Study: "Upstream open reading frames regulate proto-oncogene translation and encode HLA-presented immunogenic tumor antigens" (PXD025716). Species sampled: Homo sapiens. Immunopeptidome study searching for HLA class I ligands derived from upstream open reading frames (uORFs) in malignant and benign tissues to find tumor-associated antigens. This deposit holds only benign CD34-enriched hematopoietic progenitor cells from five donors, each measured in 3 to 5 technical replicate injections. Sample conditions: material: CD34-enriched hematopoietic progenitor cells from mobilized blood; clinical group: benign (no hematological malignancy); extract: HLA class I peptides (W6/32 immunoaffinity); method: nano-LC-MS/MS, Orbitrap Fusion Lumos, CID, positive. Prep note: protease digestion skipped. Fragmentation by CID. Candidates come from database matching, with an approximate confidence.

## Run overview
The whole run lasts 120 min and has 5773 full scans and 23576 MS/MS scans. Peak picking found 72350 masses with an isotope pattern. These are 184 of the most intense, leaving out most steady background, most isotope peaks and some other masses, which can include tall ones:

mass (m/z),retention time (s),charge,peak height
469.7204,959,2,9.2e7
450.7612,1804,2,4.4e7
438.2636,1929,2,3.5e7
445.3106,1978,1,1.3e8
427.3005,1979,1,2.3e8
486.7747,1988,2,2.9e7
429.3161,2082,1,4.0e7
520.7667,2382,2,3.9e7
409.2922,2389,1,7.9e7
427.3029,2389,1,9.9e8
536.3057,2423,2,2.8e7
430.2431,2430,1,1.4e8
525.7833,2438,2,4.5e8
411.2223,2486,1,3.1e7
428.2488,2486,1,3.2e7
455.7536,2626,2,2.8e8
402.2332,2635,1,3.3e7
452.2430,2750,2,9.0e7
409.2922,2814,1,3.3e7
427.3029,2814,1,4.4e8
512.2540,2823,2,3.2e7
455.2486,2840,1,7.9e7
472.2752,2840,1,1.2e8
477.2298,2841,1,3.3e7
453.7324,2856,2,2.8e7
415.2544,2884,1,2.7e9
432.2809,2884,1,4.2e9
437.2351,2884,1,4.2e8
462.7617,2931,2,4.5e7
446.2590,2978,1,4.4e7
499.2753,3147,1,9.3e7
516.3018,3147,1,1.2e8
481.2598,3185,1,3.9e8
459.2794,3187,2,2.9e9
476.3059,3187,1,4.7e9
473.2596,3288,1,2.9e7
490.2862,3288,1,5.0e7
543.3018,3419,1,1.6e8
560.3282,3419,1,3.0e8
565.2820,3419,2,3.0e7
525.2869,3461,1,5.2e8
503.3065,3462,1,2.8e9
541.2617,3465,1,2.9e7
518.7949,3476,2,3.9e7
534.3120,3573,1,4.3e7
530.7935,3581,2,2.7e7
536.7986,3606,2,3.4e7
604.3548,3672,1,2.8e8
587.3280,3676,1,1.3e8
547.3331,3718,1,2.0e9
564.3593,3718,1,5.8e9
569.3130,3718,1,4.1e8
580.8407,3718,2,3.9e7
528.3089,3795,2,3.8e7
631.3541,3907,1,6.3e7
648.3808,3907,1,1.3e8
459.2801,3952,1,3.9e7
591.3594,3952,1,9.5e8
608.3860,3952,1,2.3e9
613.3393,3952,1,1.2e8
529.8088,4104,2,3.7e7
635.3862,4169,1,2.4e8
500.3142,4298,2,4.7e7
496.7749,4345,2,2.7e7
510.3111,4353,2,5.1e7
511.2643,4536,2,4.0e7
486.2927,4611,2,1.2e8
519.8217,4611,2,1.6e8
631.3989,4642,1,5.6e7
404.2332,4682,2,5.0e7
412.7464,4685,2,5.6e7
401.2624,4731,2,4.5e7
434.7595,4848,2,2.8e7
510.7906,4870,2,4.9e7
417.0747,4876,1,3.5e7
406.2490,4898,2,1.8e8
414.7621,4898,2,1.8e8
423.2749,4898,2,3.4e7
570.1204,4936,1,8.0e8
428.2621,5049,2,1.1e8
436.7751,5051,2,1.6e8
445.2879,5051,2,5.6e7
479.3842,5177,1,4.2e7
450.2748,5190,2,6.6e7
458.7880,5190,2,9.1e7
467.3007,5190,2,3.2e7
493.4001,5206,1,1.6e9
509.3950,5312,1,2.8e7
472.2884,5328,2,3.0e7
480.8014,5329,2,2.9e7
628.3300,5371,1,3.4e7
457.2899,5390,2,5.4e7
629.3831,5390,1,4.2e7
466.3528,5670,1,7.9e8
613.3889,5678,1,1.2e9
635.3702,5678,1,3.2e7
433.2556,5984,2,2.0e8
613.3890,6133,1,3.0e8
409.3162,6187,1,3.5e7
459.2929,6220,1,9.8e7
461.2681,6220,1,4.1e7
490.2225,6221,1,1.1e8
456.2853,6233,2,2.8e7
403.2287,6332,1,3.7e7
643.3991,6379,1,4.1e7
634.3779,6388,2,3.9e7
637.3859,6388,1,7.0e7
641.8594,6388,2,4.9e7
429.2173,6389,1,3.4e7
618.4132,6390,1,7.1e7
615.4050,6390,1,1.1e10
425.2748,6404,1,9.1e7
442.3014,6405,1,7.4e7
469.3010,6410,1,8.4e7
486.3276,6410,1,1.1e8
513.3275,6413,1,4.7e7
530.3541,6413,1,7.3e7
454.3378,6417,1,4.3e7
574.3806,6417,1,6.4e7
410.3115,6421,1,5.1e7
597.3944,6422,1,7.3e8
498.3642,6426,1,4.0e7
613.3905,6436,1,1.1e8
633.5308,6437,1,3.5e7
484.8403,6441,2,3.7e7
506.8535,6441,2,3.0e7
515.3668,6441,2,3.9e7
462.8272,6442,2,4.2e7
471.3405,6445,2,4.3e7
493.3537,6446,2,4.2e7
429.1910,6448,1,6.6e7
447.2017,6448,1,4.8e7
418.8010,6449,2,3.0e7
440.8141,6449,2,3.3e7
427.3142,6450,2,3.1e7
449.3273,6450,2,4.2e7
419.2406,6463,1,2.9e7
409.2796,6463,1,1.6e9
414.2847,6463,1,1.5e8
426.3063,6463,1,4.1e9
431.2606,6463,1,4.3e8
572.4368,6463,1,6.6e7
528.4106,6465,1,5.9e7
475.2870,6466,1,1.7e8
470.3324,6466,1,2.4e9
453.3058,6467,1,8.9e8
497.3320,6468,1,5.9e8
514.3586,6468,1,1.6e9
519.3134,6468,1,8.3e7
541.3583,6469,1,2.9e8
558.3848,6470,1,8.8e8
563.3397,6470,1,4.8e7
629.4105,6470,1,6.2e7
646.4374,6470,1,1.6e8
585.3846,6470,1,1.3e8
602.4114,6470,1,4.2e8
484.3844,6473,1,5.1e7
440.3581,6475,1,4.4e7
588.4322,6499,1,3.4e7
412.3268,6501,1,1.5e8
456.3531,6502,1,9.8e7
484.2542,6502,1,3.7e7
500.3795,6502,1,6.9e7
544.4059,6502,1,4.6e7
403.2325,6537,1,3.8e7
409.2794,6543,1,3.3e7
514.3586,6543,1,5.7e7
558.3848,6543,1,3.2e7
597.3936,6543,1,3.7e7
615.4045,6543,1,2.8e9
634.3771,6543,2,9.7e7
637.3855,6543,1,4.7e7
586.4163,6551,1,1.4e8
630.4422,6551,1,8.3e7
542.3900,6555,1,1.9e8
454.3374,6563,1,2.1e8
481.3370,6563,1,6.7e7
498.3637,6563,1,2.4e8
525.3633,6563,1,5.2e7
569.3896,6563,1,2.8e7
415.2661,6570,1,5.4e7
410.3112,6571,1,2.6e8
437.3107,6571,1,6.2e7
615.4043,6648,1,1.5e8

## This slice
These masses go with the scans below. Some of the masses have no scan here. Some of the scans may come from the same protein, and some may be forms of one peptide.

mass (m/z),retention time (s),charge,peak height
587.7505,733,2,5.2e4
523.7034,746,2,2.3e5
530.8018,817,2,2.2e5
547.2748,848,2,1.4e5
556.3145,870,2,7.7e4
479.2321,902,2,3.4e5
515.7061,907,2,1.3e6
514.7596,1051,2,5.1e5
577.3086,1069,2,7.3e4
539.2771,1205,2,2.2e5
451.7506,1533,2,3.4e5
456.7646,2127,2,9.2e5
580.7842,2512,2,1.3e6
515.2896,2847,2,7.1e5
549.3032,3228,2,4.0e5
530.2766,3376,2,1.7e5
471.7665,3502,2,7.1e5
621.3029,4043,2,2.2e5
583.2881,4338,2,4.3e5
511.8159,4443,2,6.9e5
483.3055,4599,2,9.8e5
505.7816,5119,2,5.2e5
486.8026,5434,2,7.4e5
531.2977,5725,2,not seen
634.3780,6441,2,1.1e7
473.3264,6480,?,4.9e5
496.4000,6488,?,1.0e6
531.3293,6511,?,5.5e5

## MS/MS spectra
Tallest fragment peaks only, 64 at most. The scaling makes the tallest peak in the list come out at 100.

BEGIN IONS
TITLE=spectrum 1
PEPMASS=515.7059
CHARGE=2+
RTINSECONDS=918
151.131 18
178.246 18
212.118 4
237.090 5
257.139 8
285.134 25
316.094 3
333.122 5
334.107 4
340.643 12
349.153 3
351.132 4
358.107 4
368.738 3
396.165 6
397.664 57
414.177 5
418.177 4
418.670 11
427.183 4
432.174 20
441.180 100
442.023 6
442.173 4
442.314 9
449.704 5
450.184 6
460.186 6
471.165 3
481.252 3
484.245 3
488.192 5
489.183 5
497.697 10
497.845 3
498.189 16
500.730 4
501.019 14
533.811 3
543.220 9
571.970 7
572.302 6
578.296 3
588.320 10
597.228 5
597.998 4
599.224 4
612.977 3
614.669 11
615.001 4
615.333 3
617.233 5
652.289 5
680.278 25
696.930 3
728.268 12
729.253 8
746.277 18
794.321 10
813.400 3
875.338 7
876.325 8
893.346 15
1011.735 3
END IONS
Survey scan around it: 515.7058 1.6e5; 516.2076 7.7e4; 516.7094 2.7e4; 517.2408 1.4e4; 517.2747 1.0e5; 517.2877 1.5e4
Matches: {"HFEEHNSM": "99%"}
Assignments:
237.090  y2
257.139  a2
285.134  b2
333.122  y3-H2O
334.107  y3-NH3
340.643  b5^2+
351.132  y3
396.165  b3-H2O
397.664  b6^2+
414.177  b3
432.174  b7-H2O^2+
441.180  b7^2+
471.165  y4-NH3
488.192  y4
543.220  b4
599.224  y5-H2O
617.233  y5
680.278  b5
728.268  y6-H2O
729.253  y6-NH3
746.277  y6
794.321  b6
875.338  y7-H2O
876.325  y7-NH3
893.346  y7

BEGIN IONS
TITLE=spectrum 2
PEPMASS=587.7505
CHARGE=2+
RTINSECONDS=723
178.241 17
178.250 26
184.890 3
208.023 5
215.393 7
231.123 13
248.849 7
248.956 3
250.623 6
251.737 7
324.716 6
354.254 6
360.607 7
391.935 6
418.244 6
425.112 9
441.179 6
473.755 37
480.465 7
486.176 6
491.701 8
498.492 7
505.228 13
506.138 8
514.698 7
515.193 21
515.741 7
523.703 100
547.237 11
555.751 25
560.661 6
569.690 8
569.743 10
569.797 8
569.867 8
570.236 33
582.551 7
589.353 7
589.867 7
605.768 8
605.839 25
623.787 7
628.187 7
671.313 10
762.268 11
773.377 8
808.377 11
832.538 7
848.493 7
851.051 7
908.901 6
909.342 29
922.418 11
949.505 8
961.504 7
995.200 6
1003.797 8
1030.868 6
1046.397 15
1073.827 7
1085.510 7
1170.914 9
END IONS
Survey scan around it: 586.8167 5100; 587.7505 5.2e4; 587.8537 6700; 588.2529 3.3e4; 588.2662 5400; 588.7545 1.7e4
Matches: {"KHFEEHNSM(ox)": "99%"}
Assignments:
486.176  y4-H2O
491.701  y8-CH4SO^2+
505.228  b8^2+
514.698  y8-H2O^2+
515.193  y8-NH3^2+
523.703  y8^2+
555.751  parent-CH4SO^2+
671.313  b5
762.268  y6
808.377  b6
909.342  y7
922.418  b7
1046.397  y8

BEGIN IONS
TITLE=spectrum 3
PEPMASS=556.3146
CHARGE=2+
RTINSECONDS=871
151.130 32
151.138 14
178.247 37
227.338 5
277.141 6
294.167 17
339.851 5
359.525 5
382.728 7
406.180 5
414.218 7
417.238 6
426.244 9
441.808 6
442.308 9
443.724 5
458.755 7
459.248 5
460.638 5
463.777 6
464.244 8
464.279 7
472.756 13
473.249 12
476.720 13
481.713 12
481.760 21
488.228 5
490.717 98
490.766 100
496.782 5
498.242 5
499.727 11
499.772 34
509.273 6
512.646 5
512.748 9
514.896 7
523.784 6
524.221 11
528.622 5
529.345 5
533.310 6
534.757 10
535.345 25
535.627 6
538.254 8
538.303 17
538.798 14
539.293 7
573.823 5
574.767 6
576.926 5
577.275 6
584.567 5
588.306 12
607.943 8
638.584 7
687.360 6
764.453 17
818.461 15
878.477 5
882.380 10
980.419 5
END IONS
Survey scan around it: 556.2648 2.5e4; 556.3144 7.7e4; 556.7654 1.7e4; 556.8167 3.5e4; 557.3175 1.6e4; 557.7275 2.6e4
Matches: {"HRLKTQSEL": "98%"}
Assignments:
277.141  b2-NH3
294.167  b2
382.728  b6^2+
417.238  b7-H2O^2+
426.244  b7^2+
481.760  b8-H2O^2+
490.766  b8^2+
535.345  b4
577.275  y5
687.360  y6-H2O
764.453  b6
818.461  y7

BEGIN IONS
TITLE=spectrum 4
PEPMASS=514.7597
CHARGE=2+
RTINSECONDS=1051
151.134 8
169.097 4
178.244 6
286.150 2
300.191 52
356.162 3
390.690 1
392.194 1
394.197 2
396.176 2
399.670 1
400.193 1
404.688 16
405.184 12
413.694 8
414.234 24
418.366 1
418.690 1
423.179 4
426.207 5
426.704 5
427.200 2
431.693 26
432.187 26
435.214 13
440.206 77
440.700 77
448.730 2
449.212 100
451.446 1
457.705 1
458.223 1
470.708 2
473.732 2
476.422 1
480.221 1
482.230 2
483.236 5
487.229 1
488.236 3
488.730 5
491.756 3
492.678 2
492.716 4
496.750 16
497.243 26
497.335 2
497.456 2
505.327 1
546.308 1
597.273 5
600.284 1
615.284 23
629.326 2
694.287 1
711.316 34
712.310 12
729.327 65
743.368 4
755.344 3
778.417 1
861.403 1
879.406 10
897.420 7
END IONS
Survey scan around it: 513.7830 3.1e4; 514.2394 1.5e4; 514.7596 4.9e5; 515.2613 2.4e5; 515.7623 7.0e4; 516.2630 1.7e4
Matches: {"ERNSQNPAL": "99%"}
Assignments:
169.097  internal-PA
286.150  b2
300.191  y3
356.162  b6-H2O^2+
400.193  b3
404.688  b7-H2O^2+
405.184  b7-NH3^2+
413.694  b7^2+
414.234  y4
440.206  b8-H2O^2+
440.700  b8-NH3^2+
449.212  b8^2+
487.229  b4
597.273  b5-H2O
615.284  b5
629.326  y6
711.316  b6-H2O
729.327  b6
743.368  y7
879.406  b8-H2O
897.420  b8

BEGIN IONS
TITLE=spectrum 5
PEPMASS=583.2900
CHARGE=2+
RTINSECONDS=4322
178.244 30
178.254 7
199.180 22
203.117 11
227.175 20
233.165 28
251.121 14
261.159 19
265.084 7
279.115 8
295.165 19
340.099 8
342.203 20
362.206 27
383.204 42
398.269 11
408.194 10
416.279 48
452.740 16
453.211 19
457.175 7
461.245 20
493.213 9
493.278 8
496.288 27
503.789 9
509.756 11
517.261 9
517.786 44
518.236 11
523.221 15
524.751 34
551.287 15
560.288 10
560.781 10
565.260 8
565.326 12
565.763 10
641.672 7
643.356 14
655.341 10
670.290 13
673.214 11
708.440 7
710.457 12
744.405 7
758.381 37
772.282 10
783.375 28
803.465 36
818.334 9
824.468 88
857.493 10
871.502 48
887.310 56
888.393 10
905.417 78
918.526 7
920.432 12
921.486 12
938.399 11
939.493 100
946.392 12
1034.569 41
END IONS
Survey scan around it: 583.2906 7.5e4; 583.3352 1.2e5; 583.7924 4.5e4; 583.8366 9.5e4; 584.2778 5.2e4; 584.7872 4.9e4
Matches: {"FLM(ox)DFIHQV": "99%"}
Assignments:
233.165  a2
261.159  b2
383.204  y3
408.194  b3
453.211  y7^2+
496.288  y4
509.756  y8^2+
523.221  b4
524.751  b8^2+
551.287  parent-CH4SO^2+
643.356  y5
670.290  b5
758.381  y6
783.375  b6
888.393  y7-NH3
905.417  y7
920.432  b7

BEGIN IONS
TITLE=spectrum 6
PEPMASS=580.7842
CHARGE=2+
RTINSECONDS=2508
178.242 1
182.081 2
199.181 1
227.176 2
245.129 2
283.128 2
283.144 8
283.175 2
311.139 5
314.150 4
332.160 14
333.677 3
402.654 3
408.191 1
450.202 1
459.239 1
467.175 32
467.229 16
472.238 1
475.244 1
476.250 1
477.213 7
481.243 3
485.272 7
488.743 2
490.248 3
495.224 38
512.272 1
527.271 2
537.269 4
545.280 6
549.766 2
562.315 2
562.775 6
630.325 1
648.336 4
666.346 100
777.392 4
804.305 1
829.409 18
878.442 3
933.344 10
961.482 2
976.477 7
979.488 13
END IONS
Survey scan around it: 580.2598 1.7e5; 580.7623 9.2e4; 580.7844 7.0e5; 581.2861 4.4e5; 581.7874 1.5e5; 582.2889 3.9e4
Matches: {"SPFYPGKTTY": "99%"}
Assignments:
182.081  y1
245.129  internal-PF
283.128  y2
283.144  internal-FY-CO
283.175  internal-PGK
311.139  internal-FY
314.150  b3-H2O
332.160  b3
333.677  y6^2+
408.191  internal-PFY
467.229  a4
477.213  b4-H2O
481.243  b9-H2O^2+
485.272  internal-PGKTT
488.743  y8^2+
490.248  b9^2+
495.224  b4
512.272  y4
537.269  y9^2+
648.336  y6-H2O
666.346  y6
777.392  b7
829.409  y7
878.442  b8
961.482  b9-H2O
976.477  y8
979.488  b9

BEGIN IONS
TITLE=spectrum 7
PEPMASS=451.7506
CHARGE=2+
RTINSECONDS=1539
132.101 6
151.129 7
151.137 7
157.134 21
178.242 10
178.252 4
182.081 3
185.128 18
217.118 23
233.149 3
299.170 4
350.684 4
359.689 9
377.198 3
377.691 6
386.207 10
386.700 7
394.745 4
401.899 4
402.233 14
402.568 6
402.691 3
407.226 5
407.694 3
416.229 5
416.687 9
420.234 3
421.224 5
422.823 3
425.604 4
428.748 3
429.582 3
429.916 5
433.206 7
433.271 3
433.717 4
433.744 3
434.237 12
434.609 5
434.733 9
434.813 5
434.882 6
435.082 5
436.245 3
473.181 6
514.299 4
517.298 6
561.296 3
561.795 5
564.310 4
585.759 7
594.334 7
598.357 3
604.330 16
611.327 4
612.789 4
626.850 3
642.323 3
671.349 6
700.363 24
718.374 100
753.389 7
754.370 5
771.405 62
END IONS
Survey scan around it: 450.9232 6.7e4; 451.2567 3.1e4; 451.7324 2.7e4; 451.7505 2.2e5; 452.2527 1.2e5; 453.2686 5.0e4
Matches: {"ALNSKDAAL": "99%"}
Assignments:
132.101  y1
157.134  a2
185.128  b2
299.170  b3
350.684  b7^2+
359.689  y7^2+
377.198  b8-H2O^2+
377.691  b8-NH3^2+
386.207  b4
407.226  y8-H2O^2+
416.229  y8^2+
514.299  b5
517.298  y5
604.330  y6
700.363  b7
718.374  y7
753.389  b8-H2O
754.370  b8-NH3
771.405  b8

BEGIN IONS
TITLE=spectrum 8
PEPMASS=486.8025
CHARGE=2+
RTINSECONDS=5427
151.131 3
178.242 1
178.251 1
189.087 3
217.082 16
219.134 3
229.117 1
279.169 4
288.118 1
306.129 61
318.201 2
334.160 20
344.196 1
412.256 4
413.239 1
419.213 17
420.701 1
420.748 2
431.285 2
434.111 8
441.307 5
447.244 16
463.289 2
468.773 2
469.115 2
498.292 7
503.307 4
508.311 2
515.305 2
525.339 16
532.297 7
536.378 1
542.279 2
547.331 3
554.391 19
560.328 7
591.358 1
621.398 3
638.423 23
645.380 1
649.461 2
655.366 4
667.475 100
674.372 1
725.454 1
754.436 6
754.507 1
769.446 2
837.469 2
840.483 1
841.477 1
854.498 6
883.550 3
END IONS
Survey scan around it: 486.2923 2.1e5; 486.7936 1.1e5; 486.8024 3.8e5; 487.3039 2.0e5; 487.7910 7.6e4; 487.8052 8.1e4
Matches: {"TLLLLLSEA": "99%"}
Assignments:
189.087  internal-SE-CO
217.082  internal-SE
288.118  y3-H2O
306.129  y3
419.213  y4
441.307  b4
532.297  y5
536.378  b5-H2O
554.391  b5
645.380  y6
649.461  b6-H2O
667.475  b6
754.507  b7
883.550  b8

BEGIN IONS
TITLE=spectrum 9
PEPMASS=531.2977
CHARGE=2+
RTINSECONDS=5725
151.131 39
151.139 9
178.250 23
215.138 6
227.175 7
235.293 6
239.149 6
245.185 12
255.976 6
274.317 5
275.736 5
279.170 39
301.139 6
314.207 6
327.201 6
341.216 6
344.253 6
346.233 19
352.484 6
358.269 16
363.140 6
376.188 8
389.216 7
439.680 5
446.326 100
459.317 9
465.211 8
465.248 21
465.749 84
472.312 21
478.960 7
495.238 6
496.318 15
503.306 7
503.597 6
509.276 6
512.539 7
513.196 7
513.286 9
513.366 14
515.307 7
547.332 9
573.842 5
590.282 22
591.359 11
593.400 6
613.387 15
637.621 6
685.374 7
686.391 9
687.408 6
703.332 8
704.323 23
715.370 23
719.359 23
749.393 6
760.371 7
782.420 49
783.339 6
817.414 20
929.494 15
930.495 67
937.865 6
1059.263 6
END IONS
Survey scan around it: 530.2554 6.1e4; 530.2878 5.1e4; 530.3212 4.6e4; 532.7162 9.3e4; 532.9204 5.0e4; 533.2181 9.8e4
Matches: {"FLDDVNLIL": "75%", "FDVIDNLII": "20%"}
Assignments under the best match:
227.175  y2-H2O
245.185  y2
327.201  internal-VNL
341.216  internal-NLI
358.269  y3
376.188  b3
472.312  y4
590.282  b5
704.323  b6
817.414  b7
930.495  b8

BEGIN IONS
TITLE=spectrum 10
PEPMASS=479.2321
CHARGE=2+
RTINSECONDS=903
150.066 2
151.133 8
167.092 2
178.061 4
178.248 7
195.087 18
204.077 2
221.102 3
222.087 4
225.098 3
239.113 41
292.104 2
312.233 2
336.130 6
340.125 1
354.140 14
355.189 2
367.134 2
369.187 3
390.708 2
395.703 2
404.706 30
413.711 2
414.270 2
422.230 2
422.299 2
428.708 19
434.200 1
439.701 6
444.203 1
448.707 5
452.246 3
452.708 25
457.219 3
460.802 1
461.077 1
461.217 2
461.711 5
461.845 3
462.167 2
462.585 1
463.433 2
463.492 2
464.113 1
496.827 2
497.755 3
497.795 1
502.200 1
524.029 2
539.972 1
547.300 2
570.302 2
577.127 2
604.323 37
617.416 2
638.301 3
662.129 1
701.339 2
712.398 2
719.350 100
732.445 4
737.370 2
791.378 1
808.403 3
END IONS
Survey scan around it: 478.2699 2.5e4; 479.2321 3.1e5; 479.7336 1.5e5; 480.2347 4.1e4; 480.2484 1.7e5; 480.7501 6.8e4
Matches: {"THDGARVAM": "99%"}
Assignments:
221.102  b2-H2O
239.113  b2
336.130  b3-H2O
354.140  b3
369.187  b7^2+
395.703  b8-H2O^2+
404.706  b8^2+
428.708  y8^2+
547.300  y5
604.323  y6
638.301  b6
701.339  y7-H2O
719.350  y7
737.370  b7
791.378  b8-NH3
808.403  b8

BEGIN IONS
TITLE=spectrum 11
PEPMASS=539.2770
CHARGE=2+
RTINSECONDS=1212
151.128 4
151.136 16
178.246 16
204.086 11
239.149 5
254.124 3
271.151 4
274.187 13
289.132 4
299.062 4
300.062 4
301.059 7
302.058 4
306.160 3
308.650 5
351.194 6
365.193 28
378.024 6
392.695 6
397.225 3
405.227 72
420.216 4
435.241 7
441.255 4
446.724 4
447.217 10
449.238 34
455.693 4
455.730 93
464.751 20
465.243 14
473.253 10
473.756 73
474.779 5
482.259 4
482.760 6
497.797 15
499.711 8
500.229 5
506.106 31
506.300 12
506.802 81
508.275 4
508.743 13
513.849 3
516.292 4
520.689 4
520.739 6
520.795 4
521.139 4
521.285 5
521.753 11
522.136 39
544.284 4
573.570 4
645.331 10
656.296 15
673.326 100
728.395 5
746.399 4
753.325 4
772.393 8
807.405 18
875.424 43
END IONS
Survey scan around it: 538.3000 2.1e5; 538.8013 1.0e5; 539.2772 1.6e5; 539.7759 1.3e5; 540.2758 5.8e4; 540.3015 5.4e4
Matches: {"NRSSVEVRM": "99%"}
Assignments:
254.124  b2-NH3
271.151  b2
289.132  y2-NH3
306.160  y2
405.227  y3
464.751  b8^2+
473.253  y8-H2O^2+
482.259  y8^2+
516.292  a5
544.284  b5
645.331  a6
656.296  b6-NH3
673.326  b6
772.393  b7
807.405  y7

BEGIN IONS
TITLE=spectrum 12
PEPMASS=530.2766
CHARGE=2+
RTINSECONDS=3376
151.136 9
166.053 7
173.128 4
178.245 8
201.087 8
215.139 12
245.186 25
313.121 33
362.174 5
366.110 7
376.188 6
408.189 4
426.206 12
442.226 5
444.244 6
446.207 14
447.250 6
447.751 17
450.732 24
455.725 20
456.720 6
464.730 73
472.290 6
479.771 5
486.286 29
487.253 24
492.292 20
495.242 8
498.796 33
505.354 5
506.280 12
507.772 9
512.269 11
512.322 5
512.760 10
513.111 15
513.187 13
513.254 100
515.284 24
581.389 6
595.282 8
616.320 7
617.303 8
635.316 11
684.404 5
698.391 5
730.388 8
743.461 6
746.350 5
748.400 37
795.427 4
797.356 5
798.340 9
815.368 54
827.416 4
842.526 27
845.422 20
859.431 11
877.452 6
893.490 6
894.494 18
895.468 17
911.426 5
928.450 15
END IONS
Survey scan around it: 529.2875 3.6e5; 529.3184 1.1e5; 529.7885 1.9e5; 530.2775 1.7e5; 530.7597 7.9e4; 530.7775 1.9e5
Matches: {"QHDTIGYLL": "90%"}
Assignments:
245.186  y2
408.189  b7^2+
455.725  b8-H2O^2+
464.730  b8^2+
595.282  b5
797.356  b7-H2O
798.340  b7-NH3
815.368  b7
911.426  b8-NH3
928.450  b8

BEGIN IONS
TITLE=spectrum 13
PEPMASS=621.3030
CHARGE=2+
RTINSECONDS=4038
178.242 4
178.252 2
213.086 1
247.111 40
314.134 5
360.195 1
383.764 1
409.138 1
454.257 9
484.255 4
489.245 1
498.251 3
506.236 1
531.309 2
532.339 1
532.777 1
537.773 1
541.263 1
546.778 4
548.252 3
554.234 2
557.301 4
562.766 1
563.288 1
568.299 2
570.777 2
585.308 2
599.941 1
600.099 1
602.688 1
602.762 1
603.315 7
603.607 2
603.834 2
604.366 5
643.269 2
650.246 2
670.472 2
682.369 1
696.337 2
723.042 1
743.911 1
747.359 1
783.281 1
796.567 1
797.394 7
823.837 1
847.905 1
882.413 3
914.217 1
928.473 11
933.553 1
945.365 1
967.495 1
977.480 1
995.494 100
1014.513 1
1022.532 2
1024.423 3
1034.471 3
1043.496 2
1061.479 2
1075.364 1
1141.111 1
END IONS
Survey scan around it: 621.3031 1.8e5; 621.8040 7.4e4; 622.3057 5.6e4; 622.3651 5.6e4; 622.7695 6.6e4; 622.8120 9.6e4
Matches: {"TPDPERWLPM": "99%"}
Assignments:
213.086  internal-PD
247.111  y2
314.134  b3
360.195  y3
489.245  b8-H2O^2+
498.251  b8^2+
537.773  b9-H2O^2+
546.778  b9^2+
570.777  y9^2+
682.369  internal-PERWL
696.337  b6
882.413  b7
928.473  y7
967.495  a8
977.480  b8-H2O
995.494  b8
1043.496  y8

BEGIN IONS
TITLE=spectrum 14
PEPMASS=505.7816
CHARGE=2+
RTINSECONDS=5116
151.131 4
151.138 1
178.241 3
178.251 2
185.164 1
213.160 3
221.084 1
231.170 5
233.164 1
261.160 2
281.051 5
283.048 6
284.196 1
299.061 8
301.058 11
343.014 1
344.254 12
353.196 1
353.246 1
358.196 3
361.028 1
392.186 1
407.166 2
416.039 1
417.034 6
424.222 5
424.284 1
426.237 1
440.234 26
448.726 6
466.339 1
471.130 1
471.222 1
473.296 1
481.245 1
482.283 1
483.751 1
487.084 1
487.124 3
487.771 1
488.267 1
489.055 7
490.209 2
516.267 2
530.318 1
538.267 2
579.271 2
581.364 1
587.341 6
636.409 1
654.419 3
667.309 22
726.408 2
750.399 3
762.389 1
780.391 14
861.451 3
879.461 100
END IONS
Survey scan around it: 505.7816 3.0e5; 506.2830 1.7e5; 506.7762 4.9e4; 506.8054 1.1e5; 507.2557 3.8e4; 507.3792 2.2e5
Matches: {"FLYGGELVL": "99%"}
Assignments:
213.160  y2-H2O
231.170  y2
233.164  a2
261.160  b2
344.254  y3
424.222  b3
473.296  y4
481.245  b4
530.318  y5
538.267  b5
587.341  y6
667.309  b6
750.399  y7
762.389  b7-H2O
780.391  b7
861.451  b8-H2O
879.461  b8

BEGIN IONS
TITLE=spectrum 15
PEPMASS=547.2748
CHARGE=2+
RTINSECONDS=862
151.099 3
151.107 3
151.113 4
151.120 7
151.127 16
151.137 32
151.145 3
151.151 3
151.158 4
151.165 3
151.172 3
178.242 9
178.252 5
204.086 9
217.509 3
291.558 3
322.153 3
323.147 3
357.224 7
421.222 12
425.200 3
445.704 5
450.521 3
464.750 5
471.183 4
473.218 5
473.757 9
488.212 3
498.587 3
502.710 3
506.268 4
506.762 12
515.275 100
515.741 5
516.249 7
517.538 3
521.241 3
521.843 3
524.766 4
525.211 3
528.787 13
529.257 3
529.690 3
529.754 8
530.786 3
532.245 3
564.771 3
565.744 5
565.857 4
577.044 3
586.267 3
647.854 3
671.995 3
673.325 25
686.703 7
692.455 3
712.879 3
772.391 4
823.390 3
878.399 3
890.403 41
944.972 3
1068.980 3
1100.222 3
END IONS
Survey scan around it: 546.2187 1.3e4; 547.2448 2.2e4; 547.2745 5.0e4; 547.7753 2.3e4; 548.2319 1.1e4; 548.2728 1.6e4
Compared with scan 11, the neutral mass is about 16.00 Da heavier. The peaks in common include that scan's b6, b7 and b8^2+. Moved by the same mass: that scan's y2 to 322.153, y3 to 421.222, y7 to 823.390.
Matches: {"NRSSVEVRM(ox)": "90%"}
Assignments:
322.153  y2
357.224  y3-CH4SO
421.222  y3
464.750  b8^2+
515.275  parent-CH4SO^2+
673.325  b6
772.391  b7
823.390  y7

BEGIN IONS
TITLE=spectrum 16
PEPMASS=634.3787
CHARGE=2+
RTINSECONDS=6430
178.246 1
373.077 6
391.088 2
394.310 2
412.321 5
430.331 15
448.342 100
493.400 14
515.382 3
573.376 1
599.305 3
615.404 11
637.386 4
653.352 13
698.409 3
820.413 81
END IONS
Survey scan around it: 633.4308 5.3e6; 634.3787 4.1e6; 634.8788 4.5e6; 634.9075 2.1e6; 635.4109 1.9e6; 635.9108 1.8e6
Matches: not identified

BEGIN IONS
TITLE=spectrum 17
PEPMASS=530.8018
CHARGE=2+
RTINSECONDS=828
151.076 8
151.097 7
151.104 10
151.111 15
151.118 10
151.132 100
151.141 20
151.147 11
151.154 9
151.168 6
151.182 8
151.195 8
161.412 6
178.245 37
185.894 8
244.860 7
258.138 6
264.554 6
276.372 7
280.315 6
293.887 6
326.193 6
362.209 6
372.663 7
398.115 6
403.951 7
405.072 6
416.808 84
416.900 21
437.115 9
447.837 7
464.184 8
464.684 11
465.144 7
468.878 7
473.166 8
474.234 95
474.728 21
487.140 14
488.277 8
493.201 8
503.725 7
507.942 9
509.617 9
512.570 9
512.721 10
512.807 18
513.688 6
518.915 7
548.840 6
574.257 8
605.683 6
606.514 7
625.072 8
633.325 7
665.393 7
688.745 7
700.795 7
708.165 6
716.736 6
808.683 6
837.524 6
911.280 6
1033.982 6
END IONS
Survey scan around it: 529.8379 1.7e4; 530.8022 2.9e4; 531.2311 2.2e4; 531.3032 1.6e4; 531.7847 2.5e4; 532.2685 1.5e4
Matches: unknown

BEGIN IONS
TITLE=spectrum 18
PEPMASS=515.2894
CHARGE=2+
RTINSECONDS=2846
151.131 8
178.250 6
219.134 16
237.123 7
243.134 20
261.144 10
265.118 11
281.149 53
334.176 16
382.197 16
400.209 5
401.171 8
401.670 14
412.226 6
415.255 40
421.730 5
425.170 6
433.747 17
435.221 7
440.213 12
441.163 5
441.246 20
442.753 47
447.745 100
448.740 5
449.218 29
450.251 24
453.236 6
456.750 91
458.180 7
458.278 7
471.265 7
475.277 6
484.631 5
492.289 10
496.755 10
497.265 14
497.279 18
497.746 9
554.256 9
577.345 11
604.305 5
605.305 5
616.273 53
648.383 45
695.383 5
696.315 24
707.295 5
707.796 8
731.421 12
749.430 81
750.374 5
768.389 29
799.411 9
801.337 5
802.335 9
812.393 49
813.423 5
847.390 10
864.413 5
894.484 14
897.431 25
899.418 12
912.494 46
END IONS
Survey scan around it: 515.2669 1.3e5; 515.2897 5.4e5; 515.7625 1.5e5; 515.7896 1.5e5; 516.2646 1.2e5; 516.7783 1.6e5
Matches: {"VIHNLATYV": "99%"}
Assignments:
237.123  internal-TY-CO
265.118  internal-TY
281.149  y2
382.197  y3
400.209  y7-H2O^2+
435.221  y4-H2O
447.745  b8-H2O^2+
453.236  y4
456.750  b8^2+
577.345  b5
648.383  b6
731.421  b7-H2O
749.430  b7
799.411  y7-H2O
894.484  b8-H2O
912.494  b8

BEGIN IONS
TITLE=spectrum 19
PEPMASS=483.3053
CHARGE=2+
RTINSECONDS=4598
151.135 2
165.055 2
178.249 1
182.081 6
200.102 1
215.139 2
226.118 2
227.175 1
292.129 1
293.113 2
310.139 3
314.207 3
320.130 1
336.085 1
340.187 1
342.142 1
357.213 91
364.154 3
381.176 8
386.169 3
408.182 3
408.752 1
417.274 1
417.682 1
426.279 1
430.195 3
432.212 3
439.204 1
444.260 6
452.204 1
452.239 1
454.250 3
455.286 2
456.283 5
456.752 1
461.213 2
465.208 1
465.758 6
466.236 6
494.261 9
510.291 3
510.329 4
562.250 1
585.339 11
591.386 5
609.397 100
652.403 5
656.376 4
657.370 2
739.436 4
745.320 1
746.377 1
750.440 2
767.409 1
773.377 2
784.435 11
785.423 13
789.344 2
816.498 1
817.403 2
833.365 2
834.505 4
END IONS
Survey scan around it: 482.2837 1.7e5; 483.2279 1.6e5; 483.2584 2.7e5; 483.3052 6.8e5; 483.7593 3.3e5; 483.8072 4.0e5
Matches: {"LLSPVVPQI": "99%"}
Assignments:
226.118  internal-PQ
227.175  b2
314.207  b3
340.187  y3-NH3
357.213  y3
456.283  y4
510.329  b5
591.386  b6-H2O
609.397  b6
652.403  y6
739.436  y7
816.498  b8-H2O
834.505  b8

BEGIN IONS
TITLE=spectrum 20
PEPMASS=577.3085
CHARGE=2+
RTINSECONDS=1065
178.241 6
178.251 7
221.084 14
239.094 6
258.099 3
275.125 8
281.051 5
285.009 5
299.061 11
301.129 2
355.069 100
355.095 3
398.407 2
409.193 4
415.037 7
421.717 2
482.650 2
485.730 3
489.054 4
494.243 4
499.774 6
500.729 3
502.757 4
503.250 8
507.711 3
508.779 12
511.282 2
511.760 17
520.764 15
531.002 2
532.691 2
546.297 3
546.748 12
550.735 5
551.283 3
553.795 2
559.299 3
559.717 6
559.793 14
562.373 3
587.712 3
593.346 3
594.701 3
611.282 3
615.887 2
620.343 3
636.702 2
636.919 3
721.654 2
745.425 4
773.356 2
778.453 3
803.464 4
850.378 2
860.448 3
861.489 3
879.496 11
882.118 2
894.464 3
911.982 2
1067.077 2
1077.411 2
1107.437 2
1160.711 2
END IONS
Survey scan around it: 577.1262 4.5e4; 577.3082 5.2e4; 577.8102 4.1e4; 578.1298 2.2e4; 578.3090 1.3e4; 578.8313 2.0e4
Matches: {"HHTKVQYQL": "99%"}
Assignments:
275.125  b2
499.774  y8-H2O^2+
502.757  b8-H2O^2+
503.250  b8-NH3^2+
508.779  y8^2+
511.760  b8^2+
551.283  y4
778.453  y6
861.489  y7-H2O
879.496  y7
894.464  b7

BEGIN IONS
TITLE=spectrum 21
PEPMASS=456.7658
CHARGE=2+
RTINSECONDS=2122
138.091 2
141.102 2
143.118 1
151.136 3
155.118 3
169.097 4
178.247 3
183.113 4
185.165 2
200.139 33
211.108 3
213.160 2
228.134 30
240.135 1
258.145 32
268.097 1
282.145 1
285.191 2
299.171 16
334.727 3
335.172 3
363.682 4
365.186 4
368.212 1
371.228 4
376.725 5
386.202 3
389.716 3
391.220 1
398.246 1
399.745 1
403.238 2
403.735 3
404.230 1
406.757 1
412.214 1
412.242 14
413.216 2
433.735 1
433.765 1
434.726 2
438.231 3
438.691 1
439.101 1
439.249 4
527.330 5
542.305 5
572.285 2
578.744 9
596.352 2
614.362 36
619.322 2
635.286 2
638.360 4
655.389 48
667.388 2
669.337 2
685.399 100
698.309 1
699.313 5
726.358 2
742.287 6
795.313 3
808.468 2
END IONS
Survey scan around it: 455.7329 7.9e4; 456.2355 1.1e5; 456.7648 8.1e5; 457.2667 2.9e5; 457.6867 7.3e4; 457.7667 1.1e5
Matches: {"NLASRIPAA": "99%"}
Assignments:
141.102  internal-PA-CO
169.097  internal-PA
200.139  a2
211.108  b2-NH3
228.134  b2
240.135  y3-H2O
258.145  y3
282.145  b3-NH3
299.171  b3
368.212  b7-NH3^2+
371.228  y4
376.725  b7^2+
386.202  b4
399.745  y8^2+
403.238  b8-H2O^2+
412.242  b8^2+
527.330  y5
542.305  b5
596.352  y6-H2O
614.362  y6
638.360  b6-NH3
655.389  b6
667.388  y7-H2O
685.399  y7

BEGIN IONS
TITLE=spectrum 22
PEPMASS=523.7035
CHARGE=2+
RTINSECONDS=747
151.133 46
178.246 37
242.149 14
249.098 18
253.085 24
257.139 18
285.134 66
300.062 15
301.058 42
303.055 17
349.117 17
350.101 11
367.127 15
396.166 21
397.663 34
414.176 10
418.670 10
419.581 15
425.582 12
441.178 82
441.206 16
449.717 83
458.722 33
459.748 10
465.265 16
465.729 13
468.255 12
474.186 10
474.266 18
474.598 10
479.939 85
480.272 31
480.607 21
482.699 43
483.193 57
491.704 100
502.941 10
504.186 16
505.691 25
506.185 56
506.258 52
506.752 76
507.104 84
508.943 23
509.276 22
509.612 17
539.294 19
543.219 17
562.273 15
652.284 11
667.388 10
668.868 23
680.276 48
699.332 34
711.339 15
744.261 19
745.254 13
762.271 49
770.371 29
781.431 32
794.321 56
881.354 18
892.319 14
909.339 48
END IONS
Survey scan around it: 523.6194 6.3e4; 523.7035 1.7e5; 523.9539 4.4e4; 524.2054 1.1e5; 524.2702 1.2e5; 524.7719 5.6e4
Against scan 1, the neutral mass is about 16.00 Da heavier. Recurring here: scan 1's b2, b3, b4, b5, b6, b6^2+ and b7^2+. Shifted by that mass: that scan's y2 to 253.085, y3 to 367.127, y4 to 504.186, y6 to 762.271, y7 to 909.339.
Matches: {"HFEEHNSM(ox)": "99%"}
Assignments:
253.085  y2
257.139  a2
285.134  b2
349.117  y3-H2O
350.101  y3-NH3
367.127  y3
396.166  b3-H2O
397.663  b6^2+
414.176  b3
441.178  b7^2+
491.704  parent-CH4SO^2+
504.186  y4
543.219  b4
652.284  a5
680.276  b5
744.261  y6-H2O
762.271  y6
794.321  b6
881.354  b7
892.319  y7-NH3
909.339  y7

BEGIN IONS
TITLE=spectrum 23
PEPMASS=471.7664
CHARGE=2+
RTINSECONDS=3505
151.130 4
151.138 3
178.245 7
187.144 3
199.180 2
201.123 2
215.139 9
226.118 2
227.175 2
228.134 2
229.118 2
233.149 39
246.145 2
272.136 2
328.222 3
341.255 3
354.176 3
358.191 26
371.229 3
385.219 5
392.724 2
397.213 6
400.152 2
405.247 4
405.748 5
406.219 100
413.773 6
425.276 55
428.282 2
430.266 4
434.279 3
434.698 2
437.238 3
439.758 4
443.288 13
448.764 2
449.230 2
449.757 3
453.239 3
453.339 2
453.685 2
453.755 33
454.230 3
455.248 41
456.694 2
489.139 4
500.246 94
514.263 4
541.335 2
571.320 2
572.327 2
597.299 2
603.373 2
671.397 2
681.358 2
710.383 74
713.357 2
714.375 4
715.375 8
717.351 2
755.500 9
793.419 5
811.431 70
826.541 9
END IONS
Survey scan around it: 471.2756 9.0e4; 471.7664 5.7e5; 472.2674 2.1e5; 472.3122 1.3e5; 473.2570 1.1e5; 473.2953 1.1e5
Matches: {"DRIDPLTL": "99%"}
Assignments:
201.123  internal-ID-CO
215.139  y2-H2O
229.118  internal-ID
233.149  y2
272.136  b2
328.222  y3-H2O
385.219  b3
397.213  b7-H2O^2+
405.247  y7-H2O^2+
406.219  b7^2+
425.276  y4-H2O
443.288  y4
500.246  b4
597.299  b5
671.397  y6
710.383  b6
793.419  b7-H2O
811.431  b7

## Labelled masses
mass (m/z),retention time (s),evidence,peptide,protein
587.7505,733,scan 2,KHFEEHNSM(ox),NUSAP1
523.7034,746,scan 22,HFEEHNSM(ox),NUSAP1
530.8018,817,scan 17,unassigned,-
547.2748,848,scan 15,NRSSVEVRM(ox),NUP93
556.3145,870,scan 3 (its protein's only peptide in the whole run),HRLKTQSEL,HAUS4 (rests on one peptide)
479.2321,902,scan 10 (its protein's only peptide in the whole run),THDGARVAM,PUM3 (rests on one peptide)
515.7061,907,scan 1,HFEEHNSM,NUSAP1
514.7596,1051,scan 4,ERNSQNPAL,VPS13B
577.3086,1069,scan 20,HHTKVQYQL,ABCA2
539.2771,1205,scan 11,NRSSVEVRM,NUP93
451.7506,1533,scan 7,ALNSKDAAL,LMNB1
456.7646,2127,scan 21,NLASRIPAA,SRRM2
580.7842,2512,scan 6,SPFYPGKTTY,NUP153
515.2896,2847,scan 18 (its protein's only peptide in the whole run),VIHNLATYV,ORMDL2 (rests on one peptide)
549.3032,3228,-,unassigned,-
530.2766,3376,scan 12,QHDTIGYLL,NAA25
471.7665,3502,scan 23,DRIDPLTL,BBS1
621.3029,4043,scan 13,TPDPERWLPM,SRP72
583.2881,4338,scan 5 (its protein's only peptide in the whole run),FLM(ox)DFIHQV,NUP133 (rests on one peptide)
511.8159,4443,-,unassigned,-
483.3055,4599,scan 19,LLSPVVPQI,NUP93
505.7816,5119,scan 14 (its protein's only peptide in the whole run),FLYGGELVL,KLHL36 (rests on one peptide)
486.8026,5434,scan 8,TLLLLLSEA,HLA-E
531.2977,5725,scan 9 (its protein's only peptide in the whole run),FLDDVNLIL (uncertain),"TAF1L (or a close relative), if the peptide is right (rests on one peptide)"
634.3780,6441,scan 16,unassigned,-
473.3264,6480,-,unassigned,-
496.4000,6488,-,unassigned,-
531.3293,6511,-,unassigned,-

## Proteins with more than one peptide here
- Scans 1, 2 and 22: 2 peptides of Nucleolar and spindle-associated protein 1 (NUSAP1, Q9BXS6). These scans cover residues 208-216 of its 441 residues.
- Scans 11, 15 and 19: 2 peptides of Nuclear pore complex protein Nup93 (NUP93, Q8N1F7). These scans cover residues 244-252 and 645-653 of its 819 residues.